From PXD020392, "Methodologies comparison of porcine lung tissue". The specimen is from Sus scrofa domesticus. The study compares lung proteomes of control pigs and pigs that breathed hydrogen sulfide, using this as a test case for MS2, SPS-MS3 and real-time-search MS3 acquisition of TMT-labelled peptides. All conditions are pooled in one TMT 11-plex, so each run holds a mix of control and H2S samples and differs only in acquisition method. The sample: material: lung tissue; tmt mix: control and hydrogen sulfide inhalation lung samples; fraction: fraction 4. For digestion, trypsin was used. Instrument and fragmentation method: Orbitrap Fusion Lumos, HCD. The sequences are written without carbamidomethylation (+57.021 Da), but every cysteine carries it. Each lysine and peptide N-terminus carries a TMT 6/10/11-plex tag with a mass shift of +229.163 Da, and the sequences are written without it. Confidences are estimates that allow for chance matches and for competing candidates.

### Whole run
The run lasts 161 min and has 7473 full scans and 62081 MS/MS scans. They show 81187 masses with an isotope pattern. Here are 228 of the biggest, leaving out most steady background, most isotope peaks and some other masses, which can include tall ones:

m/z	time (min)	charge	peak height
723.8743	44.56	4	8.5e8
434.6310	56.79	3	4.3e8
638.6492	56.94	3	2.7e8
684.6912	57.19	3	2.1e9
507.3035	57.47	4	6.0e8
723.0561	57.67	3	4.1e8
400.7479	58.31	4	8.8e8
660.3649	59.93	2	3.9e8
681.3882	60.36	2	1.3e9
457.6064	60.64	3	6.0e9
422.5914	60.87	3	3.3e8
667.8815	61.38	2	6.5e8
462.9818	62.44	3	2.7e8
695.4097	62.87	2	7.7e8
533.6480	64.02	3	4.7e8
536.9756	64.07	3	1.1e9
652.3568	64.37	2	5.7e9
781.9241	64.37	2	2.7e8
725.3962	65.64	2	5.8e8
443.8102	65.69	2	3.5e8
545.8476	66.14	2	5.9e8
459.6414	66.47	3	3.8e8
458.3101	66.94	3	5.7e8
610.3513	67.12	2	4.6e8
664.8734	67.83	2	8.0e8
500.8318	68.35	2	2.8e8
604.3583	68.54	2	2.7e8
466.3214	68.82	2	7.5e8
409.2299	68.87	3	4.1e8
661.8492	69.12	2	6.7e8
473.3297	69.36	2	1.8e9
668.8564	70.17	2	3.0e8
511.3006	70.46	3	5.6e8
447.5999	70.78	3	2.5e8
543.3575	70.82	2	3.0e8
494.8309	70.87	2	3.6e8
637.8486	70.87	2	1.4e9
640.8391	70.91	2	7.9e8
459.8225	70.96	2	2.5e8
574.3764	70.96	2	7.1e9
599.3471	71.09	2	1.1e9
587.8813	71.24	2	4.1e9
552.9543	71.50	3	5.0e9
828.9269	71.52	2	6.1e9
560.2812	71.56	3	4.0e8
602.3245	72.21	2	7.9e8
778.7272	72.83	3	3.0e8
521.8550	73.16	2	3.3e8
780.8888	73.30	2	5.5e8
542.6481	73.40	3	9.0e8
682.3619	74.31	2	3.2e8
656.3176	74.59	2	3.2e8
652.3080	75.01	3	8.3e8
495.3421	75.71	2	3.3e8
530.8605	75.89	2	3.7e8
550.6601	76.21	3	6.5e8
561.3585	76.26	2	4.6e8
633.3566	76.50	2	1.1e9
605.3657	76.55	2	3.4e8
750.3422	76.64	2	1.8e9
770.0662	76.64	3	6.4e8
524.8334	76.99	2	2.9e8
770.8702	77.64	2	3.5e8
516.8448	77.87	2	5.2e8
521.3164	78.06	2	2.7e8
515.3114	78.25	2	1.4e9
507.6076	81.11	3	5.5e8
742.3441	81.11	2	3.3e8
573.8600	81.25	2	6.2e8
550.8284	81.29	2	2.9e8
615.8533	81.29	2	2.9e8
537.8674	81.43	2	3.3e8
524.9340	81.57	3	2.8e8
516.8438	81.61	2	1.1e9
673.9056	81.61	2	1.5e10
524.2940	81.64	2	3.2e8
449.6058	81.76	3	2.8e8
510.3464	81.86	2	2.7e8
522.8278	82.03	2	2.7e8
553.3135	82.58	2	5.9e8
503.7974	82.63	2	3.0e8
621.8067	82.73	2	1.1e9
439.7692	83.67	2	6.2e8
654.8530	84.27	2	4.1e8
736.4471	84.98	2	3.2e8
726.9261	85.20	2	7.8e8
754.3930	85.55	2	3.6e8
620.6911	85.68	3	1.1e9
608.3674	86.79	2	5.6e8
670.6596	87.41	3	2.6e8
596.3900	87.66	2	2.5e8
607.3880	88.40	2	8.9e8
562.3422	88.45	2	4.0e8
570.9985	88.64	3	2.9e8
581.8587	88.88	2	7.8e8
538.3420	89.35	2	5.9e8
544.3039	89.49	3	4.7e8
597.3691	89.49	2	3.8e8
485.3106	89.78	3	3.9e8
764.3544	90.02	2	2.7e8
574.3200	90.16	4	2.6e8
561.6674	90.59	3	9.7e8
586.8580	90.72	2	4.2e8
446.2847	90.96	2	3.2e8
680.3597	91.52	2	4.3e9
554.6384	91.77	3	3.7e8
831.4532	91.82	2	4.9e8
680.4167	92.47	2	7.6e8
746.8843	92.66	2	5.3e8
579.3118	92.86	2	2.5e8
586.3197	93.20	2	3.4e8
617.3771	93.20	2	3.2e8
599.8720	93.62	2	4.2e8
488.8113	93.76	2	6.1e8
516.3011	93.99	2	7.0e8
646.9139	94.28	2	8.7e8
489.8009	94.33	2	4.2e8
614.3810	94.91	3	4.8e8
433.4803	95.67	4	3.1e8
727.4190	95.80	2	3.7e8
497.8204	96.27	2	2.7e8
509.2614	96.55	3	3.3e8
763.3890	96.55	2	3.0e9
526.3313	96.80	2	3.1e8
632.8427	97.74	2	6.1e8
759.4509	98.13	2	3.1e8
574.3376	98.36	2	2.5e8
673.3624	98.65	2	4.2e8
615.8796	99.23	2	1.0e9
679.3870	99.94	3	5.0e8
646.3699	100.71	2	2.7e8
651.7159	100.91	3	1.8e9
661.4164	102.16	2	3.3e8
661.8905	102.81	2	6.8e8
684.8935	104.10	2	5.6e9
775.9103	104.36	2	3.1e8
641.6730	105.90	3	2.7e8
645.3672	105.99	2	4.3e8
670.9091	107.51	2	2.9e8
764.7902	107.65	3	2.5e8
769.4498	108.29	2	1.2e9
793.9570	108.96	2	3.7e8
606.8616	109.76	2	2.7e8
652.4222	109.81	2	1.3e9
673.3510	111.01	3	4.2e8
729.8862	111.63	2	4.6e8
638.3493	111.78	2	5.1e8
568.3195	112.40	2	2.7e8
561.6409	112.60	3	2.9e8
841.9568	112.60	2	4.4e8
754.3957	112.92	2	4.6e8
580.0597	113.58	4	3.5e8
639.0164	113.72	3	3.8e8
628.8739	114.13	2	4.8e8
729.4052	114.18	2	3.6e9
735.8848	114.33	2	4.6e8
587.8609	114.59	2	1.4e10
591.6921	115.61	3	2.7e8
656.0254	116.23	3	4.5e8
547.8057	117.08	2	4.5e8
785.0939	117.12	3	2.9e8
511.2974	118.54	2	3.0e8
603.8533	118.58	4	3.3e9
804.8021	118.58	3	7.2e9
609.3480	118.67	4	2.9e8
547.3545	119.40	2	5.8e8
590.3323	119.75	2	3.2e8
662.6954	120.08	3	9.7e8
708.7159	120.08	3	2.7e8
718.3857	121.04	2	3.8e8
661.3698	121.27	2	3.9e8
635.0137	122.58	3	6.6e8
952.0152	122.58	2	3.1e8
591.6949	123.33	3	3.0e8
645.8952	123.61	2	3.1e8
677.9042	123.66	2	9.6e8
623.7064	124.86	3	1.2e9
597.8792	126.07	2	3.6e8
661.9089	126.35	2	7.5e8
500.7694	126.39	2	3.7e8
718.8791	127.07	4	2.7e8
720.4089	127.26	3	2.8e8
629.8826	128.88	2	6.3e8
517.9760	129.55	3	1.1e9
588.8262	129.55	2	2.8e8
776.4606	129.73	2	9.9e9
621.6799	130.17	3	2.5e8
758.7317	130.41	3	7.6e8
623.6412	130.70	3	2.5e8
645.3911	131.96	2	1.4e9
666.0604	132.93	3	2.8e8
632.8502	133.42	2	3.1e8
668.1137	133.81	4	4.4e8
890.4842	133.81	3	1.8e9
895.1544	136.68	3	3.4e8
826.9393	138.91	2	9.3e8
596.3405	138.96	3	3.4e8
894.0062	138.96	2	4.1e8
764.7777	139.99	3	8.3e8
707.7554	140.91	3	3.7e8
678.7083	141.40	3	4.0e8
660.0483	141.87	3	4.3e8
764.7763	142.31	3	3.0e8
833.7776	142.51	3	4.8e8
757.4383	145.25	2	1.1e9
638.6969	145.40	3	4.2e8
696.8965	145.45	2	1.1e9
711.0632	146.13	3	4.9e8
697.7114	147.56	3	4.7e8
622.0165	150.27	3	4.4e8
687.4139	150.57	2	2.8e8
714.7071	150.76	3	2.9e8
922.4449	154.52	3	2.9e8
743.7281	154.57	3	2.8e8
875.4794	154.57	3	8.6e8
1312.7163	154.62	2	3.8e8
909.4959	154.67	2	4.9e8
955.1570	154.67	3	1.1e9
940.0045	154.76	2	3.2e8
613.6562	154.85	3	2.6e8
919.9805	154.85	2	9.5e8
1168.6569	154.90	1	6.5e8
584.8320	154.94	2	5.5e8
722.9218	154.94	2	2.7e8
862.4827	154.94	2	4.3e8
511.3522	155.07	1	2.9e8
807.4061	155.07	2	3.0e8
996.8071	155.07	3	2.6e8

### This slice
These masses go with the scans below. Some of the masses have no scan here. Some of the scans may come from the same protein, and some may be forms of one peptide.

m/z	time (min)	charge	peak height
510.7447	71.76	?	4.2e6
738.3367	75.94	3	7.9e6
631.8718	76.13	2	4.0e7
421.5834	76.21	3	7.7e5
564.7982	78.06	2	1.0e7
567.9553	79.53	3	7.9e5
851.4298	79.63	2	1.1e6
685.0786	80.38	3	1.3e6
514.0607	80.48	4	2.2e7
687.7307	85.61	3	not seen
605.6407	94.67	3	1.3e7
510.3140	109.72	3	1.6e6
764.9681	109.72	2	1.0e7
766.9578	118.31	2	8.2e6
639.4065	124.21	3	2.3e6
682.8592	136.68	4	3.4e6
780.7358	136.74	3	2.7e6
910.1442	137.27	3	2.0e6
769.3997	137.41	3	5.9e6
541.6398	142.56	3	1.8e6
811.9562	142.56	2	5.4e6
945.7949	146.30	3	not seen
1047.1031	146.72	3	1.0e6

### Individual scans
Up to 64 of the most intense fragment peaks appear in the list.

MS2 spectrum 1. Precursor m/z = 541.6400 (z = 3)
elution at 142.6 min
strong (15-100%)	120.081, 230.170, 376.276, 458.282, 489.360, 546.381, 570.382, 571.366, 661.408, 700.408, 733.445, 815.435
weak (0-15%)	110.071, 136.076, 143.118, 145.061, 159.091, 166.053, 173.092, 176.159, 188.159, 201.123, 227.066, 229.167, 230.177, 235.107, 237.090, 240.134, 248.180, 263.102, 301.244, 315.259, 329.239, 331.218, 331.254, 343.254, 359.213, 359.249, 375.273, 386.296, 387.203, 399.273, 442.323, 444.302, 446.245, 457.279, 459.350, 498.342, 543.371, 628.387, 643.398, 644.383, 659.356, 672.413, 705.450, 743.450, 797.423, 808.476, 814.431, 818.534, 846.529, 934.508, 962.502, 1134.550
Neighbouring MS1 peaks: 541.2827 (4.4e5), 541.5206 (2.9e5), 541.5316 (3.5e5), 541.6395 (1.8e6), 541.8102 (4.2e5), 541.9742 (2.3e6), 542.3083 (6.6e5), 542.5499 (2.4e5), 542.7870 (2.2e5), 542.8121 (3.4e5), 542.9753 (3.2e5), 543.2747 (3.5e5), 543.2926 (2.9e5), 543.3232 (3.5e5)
Match: IDLEDFN[Deamidated]GIK - almost certain, 99%
Ions assigned: 376.276 = y1; 815.435 = b5; 458.282 = b2; 120.081 = imm(F); 230.170 = cleaved tag; 546.381 = y3; 661.408 = y4; 571.366 = b3; 700.408 = b4; 489.360 = y2; 343.254 = b1; 235.107 = int(DF-CO); 315.259 = a1; 672.413 = a4; 543.371 = a3; 643.398 = y4-H2O; 797.423 = b5-H2O; 962.502 = b6; 644.383 = y4-NH3; 934.508 = a6; 1134.550 = b8; 263.102 = int(DF); 808.476 = y5; 359.249 = y1-NH3

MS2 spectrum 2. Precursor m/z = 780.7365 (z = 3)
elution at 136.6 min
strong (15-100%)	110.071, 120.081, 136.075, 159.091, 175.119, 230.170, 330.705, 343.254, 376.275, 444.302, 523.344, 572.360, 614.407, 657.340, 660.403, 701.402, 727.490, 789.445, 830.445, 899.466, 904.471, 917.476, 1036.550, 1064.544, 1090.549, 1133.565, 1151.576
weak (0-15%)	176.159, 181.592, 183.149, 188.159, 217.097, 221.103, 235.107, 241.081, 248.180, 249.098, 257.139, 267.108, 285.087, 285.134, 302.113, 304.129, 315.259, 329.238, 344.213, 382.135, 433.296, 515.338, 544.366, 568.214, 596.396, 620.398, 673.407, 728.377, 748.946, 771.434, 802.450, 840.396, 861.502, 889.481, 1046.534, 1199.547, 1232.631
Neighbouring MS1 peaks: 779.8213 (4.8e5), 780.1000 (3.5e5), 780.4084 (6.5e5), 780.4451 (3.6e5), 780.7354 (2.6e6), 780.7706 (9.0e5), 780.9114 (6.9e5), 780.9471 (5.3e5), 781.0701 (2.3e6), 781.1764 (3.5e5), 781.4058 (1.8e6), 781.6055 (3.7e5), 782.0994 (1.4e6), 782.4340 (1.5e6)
Match: LTQEESFSVWDEHFK - almost certain, 99%
Ions assigned: 523.344 = y2; 230.170 = cleaved tag; 376.275 = y1; 917.476 = b6; 830.445 = b5; 110.071 = imm(H); 701.402 = b4; 120.081 = imm(F); 159.091 = imm(W); 572.360 = b3; 660.403 = y3; 1133.565 = b8-H2O; 1151.576 = b8; 343.254 = b1; 899.466 = b6-H2O; 904.471 = y5; 444.302 = b2; 330.705 = y3 2+; 1064.544 = b7; 789.445 = y4; 1036.550 = a7; 1090.549 = y6; 315.259 = a1; 249.098 = int(EH-H2O); 673.407 = a4; 802.450 = a5; 267.108 = int(EH); 889.481 = a6; 771.434 = y4-H2O; 1046.534 = b7-H2O; 544.366 = a3; 285.134 = int(HF); 235.107 = int(SF); 1232.631 = b9-H2O; 217.097 = int(SF-H2O); 257.139 = int(HF-CO); 302.113 = int(WD); 382.135 = int(DEH); 568.214 = int(WDEH)

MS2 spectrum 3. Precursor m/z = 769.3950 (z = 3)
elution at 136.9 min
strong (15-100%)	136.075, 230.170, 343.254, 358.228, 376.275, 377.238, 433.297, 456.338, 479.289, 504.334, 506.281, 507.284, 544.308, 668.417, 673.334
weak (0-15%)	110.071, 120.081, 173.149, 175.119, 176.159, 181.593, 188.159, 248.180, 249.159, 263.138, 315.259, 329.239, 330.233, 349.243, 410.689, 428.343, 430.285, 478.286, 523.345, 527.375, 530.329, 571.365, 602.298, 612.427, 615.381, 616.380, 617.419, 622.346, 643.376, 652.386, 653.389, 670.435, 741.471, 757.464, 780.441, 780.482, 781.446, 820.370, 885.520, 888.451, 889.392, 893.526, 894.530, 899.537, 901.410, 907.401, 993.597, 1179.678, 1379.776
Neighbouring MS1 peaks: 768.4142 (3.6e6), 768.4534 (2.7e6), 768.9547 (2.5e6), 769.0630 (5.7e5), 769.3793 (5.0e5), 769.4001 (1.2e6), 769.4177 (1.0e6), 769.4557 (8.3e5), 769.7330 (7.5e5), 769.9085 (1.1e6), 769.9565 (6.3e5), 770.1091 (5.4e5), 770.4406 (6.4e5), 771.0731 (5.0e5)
Match: GEADAM[Oxidation]SLDGGYIYIAGK as its M+1 isotope - highly likely, 90%
Ions assigned: 230.170 = cleaved tag; 376.275 = y1; 136.075 = imm(Y); 504.334 = y3; 673.334 = b5; 433.297 = y2; 602.298 = b4; 820.370 = b6; 907.401 = b7; 780.482 = y5; 617.419 = y4; 889.392 = b7-H2O
Looks chimeric with: QWVIQEFK (2+), giving 523.345 = y2; 544.308 = b2; 643.376 = b3; 652.386 = y3; 780.441 = y4; 893.526 = y5

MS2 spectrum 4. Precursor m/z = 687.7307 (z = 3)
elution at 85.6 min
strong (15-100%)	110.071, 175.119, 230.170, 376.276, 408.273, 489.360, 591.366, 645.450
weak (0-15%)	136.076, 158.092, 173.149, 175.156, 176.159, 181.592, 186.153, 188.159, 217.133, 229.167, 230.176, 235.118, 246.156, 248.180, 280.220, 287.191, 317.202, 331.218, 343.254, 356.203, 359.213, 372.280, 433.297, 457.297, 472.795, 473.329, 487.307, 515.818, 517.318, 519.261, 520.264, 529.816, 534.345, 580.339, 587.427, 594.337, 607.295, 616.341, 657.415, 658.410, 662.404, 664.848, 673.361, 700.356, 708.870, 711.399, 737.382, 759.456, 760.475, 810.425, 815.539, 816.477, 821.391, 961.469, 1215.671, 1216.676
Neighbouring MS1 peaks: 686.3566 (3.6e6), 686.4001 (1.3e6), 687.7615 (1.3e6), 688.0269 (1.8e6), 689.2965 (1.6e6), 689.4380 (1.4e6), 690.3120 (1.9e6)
Match: KIDENENN[Deamidated]GVLK - almost certain, 99%
Ions assigned: 230.170 = cleaved tag; 376.276 = y1; 408.273 = b3 2+; 645.450 = y4; 489.360 = y2; 529.816 = b5 2+; 587.427 = b1; 472.795 = b4 2+; 594.337 = b6 2+; 737.382 = b9 2+; 760.475 = y5; 815.539 = b3; 700.356 = b8-NH3 2+; 708.870 = b8 2+

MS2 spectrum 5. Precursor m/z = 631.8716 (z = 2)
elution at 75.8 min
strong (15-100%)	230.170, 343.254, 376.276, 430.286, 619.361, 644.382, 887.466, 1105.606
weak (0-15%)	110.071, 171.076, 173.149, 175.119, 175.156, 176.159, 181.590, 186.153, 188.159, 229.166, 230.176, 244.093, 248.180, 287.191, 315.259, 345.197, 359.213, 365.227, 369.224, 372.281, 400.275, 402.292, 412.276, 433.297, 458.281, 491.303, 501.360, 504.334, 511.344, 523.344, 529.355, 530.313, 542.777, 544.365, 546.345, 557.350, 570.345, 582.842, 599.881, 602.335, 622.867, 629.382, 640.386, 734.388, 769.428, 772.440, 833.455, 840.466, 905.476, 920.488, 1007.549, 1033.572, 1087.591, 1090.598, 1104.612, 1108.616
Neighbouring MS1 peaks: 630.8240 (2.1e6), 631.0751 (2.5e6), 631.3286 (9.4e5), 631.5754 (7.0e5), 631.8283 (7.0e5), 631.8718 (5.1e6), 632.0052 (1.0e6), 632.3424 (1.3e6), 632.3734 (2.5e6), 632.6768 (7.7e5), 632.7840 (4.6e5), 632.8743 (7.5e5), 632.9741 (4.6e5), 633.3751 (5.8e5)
Match: LSVDQDK - almost certain, 99%
Ions assigned: 230.170 = cleaved tag; 376.276 = y1; 644.382 = b4; 430.286 = b2; 619.361 = y3; 343.254 = b1; 887.466 = b6; 315.259 = a1; 920.488 = y6; 734.388 = y4; 529.355 = b3; 491.303 = y2; 833.455 = y5; 772.440 = b5; 602.335 = y3-NH3; 501.360 = a3; 412.276 = b2-H2O; 402.292 = a2; 622.867 = precursor-H2O 2+; 244.093 = int(DQ); 511.344 = b3-H2O

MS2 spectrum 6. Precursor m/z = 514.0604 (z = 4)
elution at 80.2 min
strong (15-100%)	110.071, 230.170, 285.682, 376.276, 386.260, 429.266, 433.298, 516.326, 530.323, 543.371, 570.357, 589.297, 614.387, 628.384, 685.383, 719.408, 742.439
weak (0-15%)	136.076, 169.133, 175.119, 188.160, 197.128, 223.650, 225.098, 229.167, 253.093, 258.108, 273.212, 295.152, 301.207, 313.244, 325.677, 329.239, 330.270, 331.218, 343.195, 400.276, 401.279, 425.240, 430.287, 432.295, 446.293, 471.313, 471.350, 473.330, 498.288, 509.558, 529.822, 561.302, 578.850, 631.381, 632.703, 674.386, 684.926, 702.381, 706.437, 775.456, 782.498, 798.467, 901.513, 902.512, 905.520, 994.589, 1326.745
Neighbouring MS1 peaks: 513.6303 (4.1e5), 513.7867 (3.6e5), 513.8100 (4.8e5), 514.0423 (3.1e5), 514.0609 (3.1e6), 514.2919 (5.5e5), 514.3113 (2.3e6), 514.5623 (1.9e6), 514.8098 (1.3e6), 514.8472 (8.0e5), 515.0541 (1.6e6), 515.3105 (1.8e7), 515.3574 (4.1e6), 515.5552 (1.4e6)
Match: AQCLKPVIDHGK - almost certain, 99%
Ions assigned: 433.298 = y2; 530.323 = b5 2+; 230.170 = cleaved tag; 742.439 = b9 2+; 570.357 = y3; 589.297 = b3; 110.071 = imm(H); 376.276 = y1; 285.682 = y3 2+; 628.384 = b7 2+; 429.266 = b2; 685.383 = y4; 169.133 = int(PV-CO); 702.381 = b4; 301.207 = b1; 561.302 = a3; 197.128 = int(PV); 798.467 = y5; 253.093 = int(DH); 684.926 = b8 2+; 994.589 = y7; 578.850 = b6 2+; 343.195 = y4 2+; 273.212 = a1; 225.098 = int(DH-CO); 425.240 = int(PVID); 631.381 = int(CLK); 674.386 = a4; 509.558 = precursor-H2O 4+; 471.350 = int(LK)

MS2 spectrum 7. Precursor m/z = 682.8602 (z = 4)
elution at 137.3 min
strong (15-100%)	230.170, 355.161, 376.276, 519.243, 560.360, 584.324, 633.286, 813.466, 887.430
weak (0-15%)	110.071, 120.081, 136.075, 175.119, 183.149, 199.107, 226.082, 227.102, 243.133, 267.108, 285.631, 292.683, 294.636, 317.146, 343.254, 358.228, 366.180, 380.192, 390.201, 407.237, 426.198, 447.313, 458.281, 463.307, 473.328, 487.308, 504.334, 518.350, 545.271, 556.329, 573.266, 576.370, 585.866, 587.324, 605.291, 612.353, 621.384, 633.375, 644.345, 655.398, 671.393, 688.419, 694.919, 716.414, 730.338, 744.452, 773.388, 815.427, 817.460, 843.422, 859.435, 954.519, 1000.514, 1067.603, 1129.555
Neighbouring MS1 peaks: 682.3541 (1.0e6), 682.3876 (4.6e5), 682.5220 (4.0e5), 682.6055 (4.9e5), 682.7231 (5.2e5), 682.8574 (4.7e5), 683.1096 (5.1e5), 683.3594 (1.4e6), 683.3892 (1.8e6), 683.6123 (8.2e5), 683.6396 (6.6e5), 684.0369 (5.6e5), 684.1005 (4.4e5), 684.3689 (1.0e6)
Match: CENPLPEQAFFVLHEQPSK - almost certain, 99%
Ions assigned: 633.286 = b3; 230.170 = cleaved tag; 560.360 = y3; 376.276 = y1; 519.243 = b2; 355.161 = int(PEQ); 390.201 = b1; 954.519 = y6; 817.460 = y5; 227.102 = int(PE); 120.081 = imm(F); 605.291 = a3; 110.071 = imm(H); 199.107 = int(PE-CO); 843.422 = b5; 671.393 = y4-NH3; 688.419 = y4; 1067.603 = y7; 730.338 = b4; 426.198 = int(PEQA); 815.427 = a5; 463.307 = y2; 267.108 = int(HE); 380.192 = int(LHE); 573.266 = int(PEQAF); 366.180 = int(AFF)
Looks chimeric with: DLEGENIEIVFAKPPDQK (4+), giving 458.281 = b2; 504.334 = y2; 587.324 = b3; 644.345 = b4; 716.414 = y4; 773.388 = b5; 813.466 = y5; 887.430 = b6; 1000.514 = b7; 1129.555 = b8

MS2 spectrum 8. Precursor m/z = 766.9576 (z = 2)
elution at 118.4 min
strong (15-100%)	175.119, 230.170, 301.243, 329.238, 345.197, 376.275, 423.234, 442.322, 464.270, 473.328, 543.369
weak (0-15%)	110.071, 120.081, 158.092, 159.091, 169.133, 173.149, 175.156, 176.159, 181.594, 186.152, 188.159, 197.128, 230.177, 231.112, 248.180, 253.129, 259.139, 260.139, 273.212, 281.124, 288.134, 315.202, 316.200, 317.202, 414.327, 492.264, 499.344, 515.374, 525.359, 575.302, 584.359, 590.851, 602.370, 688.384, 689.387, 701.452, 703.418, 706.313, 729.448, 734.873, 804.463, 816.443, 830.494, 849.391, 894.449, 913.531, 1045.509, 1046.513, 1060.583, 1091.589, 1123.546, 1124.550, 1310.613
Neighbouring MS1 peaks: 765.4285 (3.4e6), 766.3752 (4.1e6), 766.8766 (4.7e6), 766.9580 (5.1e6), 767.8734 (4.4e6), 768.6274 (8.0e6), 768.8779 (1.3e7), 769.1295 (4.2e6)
Match: VITWTTEPK - almost certain, 99%
Ions assigned: 230.170 = cleaved tag; 473.328 = y2; 329.238 = b1; 301.243 = a1; 442.322 = b2; 376.275 = y1; 543.369 = b3; 729.448 = b4; 804.463 = y5; 525.359 = b3-H2O; 584.359 = y3-H2O; 159.091 = imm(W); 703.418 = y4; 414.327 = a2; 701.452 = a4; 830.494 = b5; 515.374 = a3; 913.531 = b6-H2O; 602.370 = y3; 1060.583 = b7; 1091.589 = y7

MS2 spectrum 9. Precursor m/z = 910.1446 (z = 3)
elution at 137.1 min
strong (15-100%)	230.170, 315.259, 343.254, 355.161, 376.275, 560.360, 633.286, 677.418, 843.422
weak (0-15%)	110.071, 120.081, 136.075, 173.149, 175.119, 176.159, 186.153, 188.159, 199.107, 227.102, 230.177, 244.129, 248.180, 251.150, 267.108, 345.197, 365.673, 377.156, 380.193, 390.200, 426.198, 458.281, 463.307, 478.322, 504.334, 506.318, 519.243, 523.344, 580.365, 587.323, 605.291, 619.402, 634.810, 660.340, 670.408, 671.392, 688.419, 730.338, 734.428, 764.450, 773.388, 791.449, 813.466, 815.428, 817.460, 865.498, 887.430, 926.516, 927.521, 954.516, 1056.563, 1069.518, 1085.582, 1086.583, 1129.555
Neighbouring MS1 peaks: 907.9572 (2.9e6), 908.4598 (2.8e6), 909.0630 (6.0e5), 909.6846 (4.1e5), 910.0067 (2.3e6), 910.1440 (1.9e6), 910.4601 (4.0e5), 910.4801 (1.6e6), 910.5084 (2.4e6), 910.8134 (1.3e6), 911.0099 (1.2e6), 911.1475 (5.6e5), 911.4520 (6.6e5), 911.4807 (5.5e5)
The same neutral mass as scan 7, at another charge and at about the same time. The peaks in common include that scan's b4, b5, y1, y2, y3, y4, y5 and y6.
Match: CENPLPEQAFFVLHEQPSK - almost certain, 99%
Ions assigned: 230.170 = cleaved tag; 843.422 = b5; 633.286 = b3; 376.275 = y1; 560.360 = y3; 355.161 = int(PEQ); 730.338 = b4; 110.071 = imm(H); 519.243 = b2; 815.428 = a5; 671.392 = y4-NH3; 426.198 = int(PEQA); 120.081 = imm(F); 954.516 = y6; 390.200 = b1; 463.307 = y2; 817.460 = y5; 1069.518 = b7; 688.419 = y4; 670.408 = y4-H2O; 380.193 = int(LHE); 605.291 = a3

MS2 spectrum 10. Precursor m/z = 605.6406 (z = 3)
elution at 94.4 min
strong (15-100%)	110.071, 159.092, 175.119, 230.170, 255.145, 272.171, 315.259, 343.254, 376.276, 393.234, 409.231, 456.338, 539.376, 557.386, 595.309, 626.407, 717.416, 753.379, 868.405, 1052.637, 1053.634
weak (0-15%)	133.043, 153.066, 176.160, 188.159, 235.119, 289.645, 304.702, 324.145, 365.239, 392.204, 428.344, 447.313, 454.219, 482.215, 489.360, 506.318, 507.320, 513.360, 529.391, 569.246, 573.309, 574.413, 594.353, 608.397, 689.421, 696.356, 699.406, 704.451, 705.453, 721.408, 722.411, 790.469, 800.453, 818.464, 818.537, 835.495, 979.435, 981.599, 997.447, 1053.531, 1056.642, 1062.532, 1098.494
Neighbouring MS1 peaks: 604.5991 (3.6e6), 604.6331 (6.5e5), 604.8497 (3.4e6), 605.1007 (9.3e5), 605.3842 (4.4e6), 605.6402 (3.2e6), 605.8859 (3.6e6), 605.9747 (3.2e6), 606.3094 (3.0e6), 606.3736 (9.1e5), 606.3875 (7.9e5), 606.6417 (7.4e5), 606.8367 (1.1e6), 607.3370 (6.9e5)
Match: IITCTEDGTWHPR - almost certain, 99%
Ions assigned: 230.170 = cleaved tag; 456.338 = b2; 343.254 = b1; 272.171 = y2; 557.386 = b3; 753.379 = y6; 175.119 = y1; 159.092 = imm(W); 110.071 = imm(H); 315.259 = a1; 868.405 = y7; 539.376 = b3-H2O; 409.231 = y3; 717.416 = b4; 595.309 = y4; 255.145 = y2-NH3; 133.043 = imm(C(cam)); 689.421 = a4; 324.145 = int(WH); 997.447 = y8; 428.344 = a2; 818.464 = b5; 979.435 = y8-H2O; 392.204 = y3-NH3; 696.356 = y5; 800.453 = b5-H2O; 235.119 = int(HP); 699.406 = b4-H2O; 1062.532 = b7; 1098.494 = y9; 289.645 = y4-NH3 2+; 529.391 = a3; 482.215 = int(GTWH); 790.469 = a5

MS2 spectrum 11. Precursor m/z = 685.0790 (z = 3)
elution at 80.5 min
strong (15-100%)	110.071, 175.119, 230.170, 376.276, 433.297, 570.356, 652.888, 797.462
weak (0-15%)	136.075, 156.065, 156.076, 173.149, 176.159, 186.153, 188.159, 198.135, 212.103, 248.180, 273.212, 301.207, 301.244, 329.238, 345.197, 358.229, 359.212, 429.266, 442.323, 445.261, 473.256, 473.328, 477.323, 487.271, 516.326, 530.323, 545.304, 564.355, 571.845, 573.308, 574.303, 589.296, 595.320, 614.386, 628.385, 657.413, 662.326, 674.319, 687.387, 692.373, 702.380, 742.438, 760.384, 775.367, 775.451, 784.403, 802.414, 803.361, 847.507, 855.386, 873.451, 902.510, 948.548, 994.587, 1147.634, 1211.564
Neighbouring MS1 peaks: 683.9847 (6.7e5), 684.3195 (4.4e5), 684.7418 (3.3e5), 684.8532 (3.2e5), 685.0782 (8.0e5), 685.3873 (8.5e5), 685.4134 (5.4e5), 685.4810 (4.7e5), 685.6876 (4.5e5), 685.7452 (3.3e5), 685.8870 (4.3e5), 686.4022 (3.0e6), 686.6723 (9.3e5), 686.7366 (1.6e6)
Same neutral mass as scan 6, in a different charge state and at about the same time. The peaks in common include scan 6's b4, b5 2+, b7 2+, b9 2+, y1, y2, y3 and y7.
Match: AQCLKPVIDHGK - almost certain, 99%
Ions assigned: 230.170 = cleaved tag; 376.276 = y1; 570.356 = y3; 110.071 = imm(H); 433.297 = y2; 994.587 = y7; 530.323 = b5 2+; 742.438 = b9 2+; 301.207 = b1; 273.212 = a1; 702.380 = b4; 628.385 = b7 2+; 429.266 = b2; 589.296 = b3

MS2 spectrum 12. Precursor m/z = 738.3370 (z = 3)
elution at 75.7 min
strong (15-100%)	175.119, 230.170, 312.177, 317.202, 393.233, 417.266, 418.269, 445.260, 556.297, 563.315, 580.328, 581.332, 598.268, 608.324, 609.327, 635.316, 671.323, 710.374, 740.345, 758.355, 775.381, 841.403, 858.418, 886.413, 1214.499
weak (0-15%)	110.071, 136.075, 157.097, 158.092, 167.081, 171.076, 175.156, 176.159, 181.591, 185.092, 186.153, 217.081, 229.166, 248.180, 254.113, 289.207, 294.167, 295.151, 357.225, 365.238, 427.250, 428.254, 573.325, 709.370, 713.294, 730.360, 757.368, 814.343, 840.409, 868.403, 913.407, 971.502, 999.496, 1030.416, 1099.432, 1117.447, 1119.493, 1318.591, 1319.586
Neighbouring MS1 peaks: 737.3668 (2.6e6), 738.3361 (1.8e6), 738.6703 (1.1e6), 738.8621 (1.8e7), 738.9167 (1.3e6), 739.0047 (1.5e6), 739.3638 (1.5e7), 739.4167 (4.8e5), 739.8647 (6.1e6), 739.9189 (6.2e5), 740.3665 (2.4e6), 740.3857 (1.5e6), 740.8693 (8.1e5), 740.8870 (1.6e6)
Match: YYDSQIPSSETDGGGDHR - almost certain, 99%
Ions assigned: 312.177 = y2; 671.323 = b3; 230.170 = cleaved tag; 886.413 = b5; 175.119 = y1; 858.418 = a5; 758.355 = b4; 598.268 = y6; 393.233 = b1; 556.297 = b2; 740.345 = b4-H2O; 1214.499 = y12; 814.343 = y8; 1117.447 = y11; 868.403 = b5-H2O; 365.238 = a1; 158.092 = y1-NH3; 136.075 = imm(Y); 294.167 = y2-H2O; 110.071 = imm(H); 730.360 = a4; 713.294 = y7; 295.151 = y2-NH3; 971.502 = a6; 999.496 = b6; 1030.416 = y10; 1099.432 = y11-H2O

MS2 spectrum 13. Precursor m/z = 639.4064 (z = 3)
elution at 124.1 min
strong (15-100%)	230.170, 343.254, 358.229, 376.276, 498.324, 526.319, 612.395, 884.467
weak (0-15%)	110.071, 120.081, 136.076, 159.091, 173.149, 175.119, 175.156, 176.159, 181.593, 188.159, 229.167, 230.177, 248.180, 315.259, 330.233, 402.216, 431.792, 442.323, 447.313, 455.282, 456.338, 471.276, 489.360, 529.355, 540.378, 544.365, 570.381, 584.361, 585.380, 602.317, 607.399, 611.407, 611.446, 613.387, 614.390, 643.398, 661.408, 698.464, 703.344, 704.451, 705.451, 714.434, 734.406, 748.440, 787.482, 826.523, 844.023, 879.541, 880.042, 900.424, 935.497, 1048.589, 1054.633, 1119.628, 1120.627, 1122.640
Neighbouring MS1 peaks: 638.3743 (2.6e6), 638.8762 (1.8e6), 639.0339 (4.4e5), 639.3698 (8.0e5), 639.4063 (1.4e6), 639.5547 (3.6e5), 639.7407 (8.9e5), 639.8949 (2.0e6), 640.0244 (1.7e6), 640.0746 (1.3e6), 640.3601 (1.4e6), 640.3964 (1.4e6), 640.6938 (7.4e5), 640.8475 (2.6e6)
Match: LLELQIDKEK - almost certain, 98%
Ions assigned: 230.170 = cleaved tag; 376.276 = y1; 343.254 = b1; 315.259 = a1; 585.380 = b3; 431.792 = y3 2+; 1054.633 = b7; 698.464 = b4; 456.338 = b2; 826.523 = b5; 787.482 = y9 2+

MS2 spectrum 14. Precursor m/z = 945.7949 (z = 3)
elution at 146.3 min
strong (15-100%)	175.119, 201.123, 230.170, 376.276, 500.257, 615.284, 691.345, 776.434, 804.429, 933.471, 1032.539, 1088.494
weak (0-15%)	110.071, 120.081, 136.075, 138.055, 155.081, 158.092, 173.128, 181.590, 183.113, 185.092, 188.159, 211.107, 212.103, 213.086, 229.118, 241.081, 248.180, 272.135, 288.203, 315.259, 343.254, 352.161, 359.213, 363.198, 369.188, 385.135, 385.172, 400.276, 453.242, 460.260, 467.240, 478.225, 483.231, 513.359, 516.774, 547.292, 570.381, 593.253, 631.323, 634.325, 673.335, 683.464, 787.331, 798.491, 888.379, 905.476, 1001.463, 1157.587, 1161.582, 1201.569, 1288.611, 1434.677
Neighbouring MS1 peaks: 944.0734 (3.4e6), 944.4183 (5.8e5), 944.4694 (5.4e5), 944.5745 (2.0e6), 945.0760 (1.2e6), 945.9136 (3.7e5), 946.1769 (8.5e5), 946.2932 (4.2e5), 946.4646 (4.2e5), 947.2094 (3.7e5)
Match: ETSSGIEVEASDLSLSLTGDDGGPNR - almost certain, 99%
Ions assigned: 933.471 = b7; 230.170 = cleaved tag; 691.345 = b5; 500.257 = y5; 804.429 = b6; 175.119 = y1; 1032.539 = b8; 615.284 = y6; 776.434 = a6; 1088.494 = y11; 201.123 = int(LS); 787.331 = y8; 888.379 = y9; 229.118 = int(EV); 369.188 = y3-NH3; 1161.582 = b9; 359.213 = b1; 183.113 = int(LS-H2O); 547.292 = b3; 158.092 = y1-NH3; 1001.463 = y10; 634.325 = b4; 212.103 = int(PN); 173.128 = int(LS-CO); 905.476 = a7; 1288.611 = y13; 211.107 = int(EV-H2O); 1434.677 = b12; 272.135 = y2-NH3; 460.260 = b2; 483.231 = y5-NH3; 1201.569 = y12; 673.335 = b5-H2O; 155.081 = int(GP)

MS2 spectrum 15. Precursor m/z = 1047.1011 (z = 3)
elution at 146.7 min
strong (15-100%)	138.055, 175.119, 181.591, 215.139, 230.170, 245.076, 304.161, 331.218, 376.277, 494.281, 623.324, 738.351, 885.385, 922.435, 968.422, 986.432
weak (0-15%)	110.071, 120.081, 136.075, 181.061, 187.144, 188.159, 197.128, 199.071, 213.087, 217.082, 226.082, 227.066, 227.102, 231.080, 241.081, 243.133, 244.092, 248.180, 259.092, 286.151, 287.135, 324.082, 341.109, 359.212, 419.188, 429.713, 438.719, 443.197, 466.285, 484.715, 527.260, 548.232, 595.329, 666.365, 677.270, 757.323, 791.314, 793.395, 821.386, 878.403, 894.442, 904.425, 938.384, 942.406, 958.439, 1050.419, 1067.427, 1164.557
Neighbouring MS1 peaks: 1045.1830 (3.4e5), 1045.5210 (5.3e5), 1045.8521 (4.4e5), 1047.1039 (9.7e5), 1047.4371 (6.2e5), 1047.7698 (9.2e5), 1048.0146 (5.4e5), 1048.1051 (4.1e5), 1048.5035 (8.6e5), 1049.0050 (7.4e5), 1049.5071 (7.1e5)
Match: TYEDM[Oxidation]TLEELEDNEDEFNEEDER - almost certain, 99%
Ions assigned: 738.351 = b4; 304.161 = y2; 230.170 = cleaved tag; 175.119 = y1; 623.324 = b3; 494.281 = b2; 986.432 = b6; 922.435 = b6-CH4SO; 968.422 = b6-H2O; 885.385 = b5; 245.076 = int(ED); 331.218 = b1; 215.139 = int(TL); 938.384 = y7; 244.092 = int(NE); 821.386 = b5-CH4SO; 243.133 = int(LE); 120.081 = imm(F); 241.081 = int(EE-H2O); 136.075 = imm(Y); 227.066 = int(ED-H2O); 419.188 = y3; 595.329 = a3; 187.144 = int(TL-CO); 958.439 = a6; 287.135 = y2-NH3; 217.082 = int(ED-CO); 548.232 = y4; 1067.427 = y8; 197.128 = int(TL-H2O); 286.151 = y2-H2O; 466.285 = a2; 1164.557 = b8-CH4SO; 259.092 = int(EE); 226.082 = int(NE-H2O); 791.314 = y6; 677.270 = y5

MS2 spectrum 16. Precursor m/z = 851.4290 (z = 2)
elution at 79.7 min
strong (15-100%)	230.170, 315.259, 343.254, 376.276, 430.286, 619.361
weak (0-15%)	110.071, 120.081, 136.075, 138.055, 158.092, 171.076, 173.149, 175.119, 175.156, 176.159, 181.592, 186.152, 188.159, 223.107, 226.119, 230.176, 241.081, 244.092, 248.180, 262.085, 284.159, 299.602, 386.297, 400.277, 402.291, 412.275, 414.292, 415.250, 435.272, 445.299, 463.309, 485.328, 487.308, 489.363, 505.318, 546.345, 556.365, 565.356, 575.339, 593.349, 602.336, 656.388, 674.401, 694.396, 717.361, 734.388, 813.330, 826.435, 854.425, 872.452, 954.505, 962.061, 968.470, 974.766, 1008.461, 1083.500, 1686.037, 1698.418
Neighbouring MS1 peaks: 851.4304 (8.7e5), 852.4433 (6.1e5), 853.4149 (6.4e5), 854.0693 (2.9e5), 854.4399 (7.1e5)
Match: ISYTCNN[Deamidated]NEK - almost certain, 99%
Ions assigned: 230.170 = cleaved tag; 619.361 = y3; 376.276 = y1; 343.254 = b1; 315.259 = a1; 430.286 = b2; 593.349 = b3; 734.388 = y4; 505.318 = y2; 694.396 = b4; 1083.500 = b7; 136.075 = imm(Y); 565.356 = a3; 575.339 = b3-H2O; 402.291 = a2; 826.435 = a5; 602.336 = y3-NH3; 412.275 = b2-H2O; 968.470 = b6; 717.361 = y4-NH3; 854.425 = b5; 487.308 = y2-H2O; 1008.461 = y6; 262.085 = int(TC); 244.092 = int(NE)

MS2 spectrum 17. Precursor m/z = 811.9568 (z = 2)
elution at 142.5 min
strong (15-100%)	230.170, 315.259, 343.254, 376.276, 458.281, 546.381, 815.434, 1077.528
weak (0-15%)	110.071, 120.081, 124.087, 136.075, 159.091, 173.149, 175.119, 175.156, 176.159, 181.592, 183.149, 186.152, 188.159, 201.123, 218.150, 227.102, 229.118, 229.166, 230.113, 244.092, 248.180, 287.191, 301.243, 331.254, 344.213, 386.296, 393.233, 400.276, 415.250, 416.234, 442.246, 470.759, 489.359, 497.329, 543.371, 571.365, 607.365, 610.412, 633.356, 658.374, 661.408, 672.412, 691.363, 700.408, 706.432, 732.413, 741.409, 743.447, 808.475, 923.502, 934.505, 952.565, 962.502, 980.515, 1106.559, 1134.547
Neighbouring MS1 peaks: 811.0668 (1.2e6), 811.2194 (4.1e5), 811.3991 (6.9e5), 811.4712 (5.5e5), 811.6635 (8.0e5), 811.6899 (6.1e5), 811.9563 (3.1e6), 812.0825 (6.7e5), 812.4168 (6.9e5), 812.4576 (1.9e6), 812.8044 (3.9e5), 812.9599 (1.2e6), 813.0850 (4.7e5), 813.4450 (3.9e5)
The same neutral mass as scan 1, in a different charge state and at about the same time. Recurring here: scan 1's b5, b6, b8, y1, y2, y3, y4 and y5.
Match: IDLEDFN[Deamidated]GIK - almost certain, 99%
Ions assigned: 230.170 = cleaved tag; 546.381 = y3; 458.281 = b2; 815.434 = b5; 376.276 = y1; 343.254 = b1; 1077.528 = b7; 315.259 = a1; 661.408 = y4; 700.408 = b4; 571.365 = b3; 808.475 = y5; 120.081 = imm(F); 962.502 = b6; 489.359 = y2; 1134.547 = b8; 672.412 = a4; 201.123 = int(DL-CO); 543.371 = a3; 923.502 = y6; 934.505 = a6; 229.118 = int(DL); 1106.559 = a8

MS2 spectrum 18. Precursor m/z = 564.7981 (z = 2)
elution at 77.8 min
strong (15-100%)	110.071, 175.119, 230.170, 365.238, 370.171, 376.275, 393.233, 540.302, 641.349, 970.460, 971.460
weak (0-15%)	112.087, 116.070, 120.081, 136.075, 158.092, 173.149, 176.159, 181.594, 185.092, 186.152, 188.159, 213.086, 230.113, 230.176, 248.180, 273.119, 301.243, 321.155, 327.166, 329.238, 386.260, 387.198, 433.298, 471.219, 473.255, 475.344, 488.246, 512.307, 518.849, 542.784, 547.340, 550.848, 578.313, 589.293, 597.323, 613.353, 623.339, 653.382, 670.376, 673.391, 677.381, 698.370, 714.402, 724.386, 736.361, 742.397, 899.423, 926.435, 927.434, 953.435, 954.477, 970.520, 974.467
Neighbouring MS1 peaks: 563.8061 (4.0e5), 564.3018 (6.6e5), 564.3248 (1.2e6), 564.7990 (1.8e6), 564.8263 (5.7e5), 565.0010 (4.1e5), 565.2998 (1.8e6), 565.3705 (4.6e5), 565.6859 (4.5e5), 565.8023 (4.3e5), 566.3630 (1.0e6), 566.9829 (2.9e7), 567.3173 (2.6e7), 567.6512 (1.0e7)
Match: YFTTPDR - almost certain, 99%
Ions assigned: 230.170 = cleaved tag; 175.119 = y1; 370.171 = y3-NH3; 393.233 = b1; 540.302 = b2; 641.349 = b3; 365.238 = a1; 736.361 = y6; 742.397 = b4; 158.092 = y1-NH3; 387.198 = y3; 136.075 = imm(Y); 213.086 = int(PD); 623.339 = b3-H2O; 273.119 = y2-NH3; 512.307 = a2; 714.402 = a4; 724.386 = b4-H2O; 120.081 = imm(F); 589.293 = y5; 185.092 = int(PD-CO); 613.353 = a3; 954.477 = b6; 488.246 = y4; 471.219 = y4-NH3; 112.087 = imm(R-NH3)

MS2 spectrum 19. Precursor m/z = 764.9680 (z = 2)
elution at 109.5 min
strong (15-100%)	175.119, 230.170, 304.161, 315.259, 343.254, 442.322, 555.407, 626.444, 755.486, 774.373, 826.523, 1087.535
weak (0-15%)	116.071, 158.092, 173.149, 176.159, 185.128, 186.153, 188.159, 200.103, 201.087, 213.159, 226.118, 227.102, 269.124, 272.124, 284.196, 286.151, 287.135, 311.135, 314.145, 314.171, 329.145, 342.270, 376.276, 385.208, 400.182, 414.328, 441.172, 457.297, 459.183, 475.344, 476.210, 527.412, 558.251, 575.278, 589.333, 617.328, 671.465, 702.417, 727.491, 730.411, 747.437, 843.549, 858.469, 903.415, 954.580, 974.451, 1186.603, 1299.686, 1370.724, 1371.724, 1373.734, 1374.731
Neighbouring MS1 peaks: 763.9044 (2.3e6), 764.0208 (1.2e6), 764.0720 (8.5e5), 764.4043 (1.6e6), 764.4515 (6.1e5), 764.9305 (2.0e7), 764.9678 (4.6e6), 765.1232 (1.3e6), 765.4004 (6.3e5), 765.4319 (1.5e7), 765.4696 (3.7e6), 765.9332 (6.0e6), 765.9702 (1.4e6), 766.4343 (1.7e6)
Match: INCLQPVVK - almost certain, 99%
Ions assigned: 230.170 = cleaved tag; 343.254 = b1; 315.259 = a1; 671.465 = y4; 376.276 = y1; 858.469 = b5; 617.328 = b3; 730.411 = b4; 475.344 = y2; 589.333 = a3; 702.417 = a4; 457.297 = b2
Looks chimeric with: LVLAEAQVGDER (2+), giving 175.119 = y1; 304.161 = y2; 442.322 = b2; 476.210 = y4; 555.407 = b3; 575.278 = y5; 626.444 = b4; 755.486 = b5; 774.373 = y7; 826.523 = b6; 903.415 = y8; 954.580 = b7; 974.451 = y9; 1087.535 = y10; 1186.603 = y11

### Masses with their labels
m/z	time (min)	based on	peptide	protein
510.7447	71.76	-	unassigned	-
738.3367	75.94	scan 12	YYDSQIPSSETDGGGDHR	IL33
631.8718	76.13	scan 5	LSVDQDK	C4BPA
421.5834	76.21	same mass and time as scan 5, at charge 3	LSVDQDK	C4BPA
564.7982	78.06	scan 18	YFTTPDR	FGL2
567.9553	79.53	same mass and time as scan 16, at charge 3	ISYTCNN[Deamidated]NEK	C4BPA
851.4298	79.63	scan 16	ISYTCNN[Deamidated]NEK	C4BPA
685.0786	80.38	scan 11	AQCLKPVIDHGK	C4BPA
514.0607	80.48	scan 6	AQCLKPVIDHGK	C4BPA
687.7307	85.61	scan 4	KIDENENN[Deamidated]GVLK	DCAF8
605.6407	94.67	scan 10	IITCTEDGTWHPR	a variant or close relative of C4BPA
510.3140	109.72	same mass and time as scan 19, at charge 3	INCLQPVVK	C4BPA
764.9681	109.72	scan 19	INCLQPVVK	C4BPA
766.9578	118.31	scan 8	VITWTTEPK	CLASP2
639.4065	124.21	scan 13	LLELQIDKEK	C4BPA
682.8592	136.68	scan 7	CENPLPEQAFFVLHEQPSK	IL33
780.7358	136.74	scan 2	LTQEESFSVWDEHFK	CLASP2
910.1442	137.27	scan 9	CENPLPEQAFFVLHEQPSK	IL33
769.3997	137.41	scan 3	GEADAM[Oxidation]SLDGGYIYIAGK as its M+1 isotope	TF
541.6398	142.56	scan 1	IDLEDFN[Deamidated]GIK	FGL2
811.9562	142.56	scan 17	IDLEDFN[Deamidated]GIK	FGL2
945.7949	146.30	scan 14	ETSSGIEVEASDLSLSLTGDDGGPNR	DCAF8
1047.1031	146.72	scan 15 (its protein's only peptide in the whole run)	TYEDM[Oxidation]TLEELEDNEDEFNEEDER	PDCL3 (rests on one peptide)

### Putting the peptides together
- Scans 1, 17 and 18: 2 peptides of Fibroleukin (FGL2, A0A4X1VBC0). These scans cover residues 358-367 and 411-417 of its 495 residues.
- Scans 2 and 8: 2 peptides of CLIP-associating protein 1 (CLASP2, A0A4X1U6P2). These scans cover residues 1061-1069 and 1323-1337 of its 1535 residues.
- Scans 4 and 14: 2 peptides of DDB1 and CUL4 associated factor 8 (DCAF8, A0A287ACI8). These scans cover residues 34-59 and 362-373 of its 712 residues.
- Scans 5, 6, 10, 11, 13, 16 and 19: 6 peptides of Complement component 4 binding protein alpha (C4BPA, A0A8D2BMT2) or of its close relatives.
- Scans 7, 9 and 12: 2 peptides of Interleukin-33 (IL33, A0A8D1XME2). These scans cover residues 165-182 and 212-230 of its 276 residues.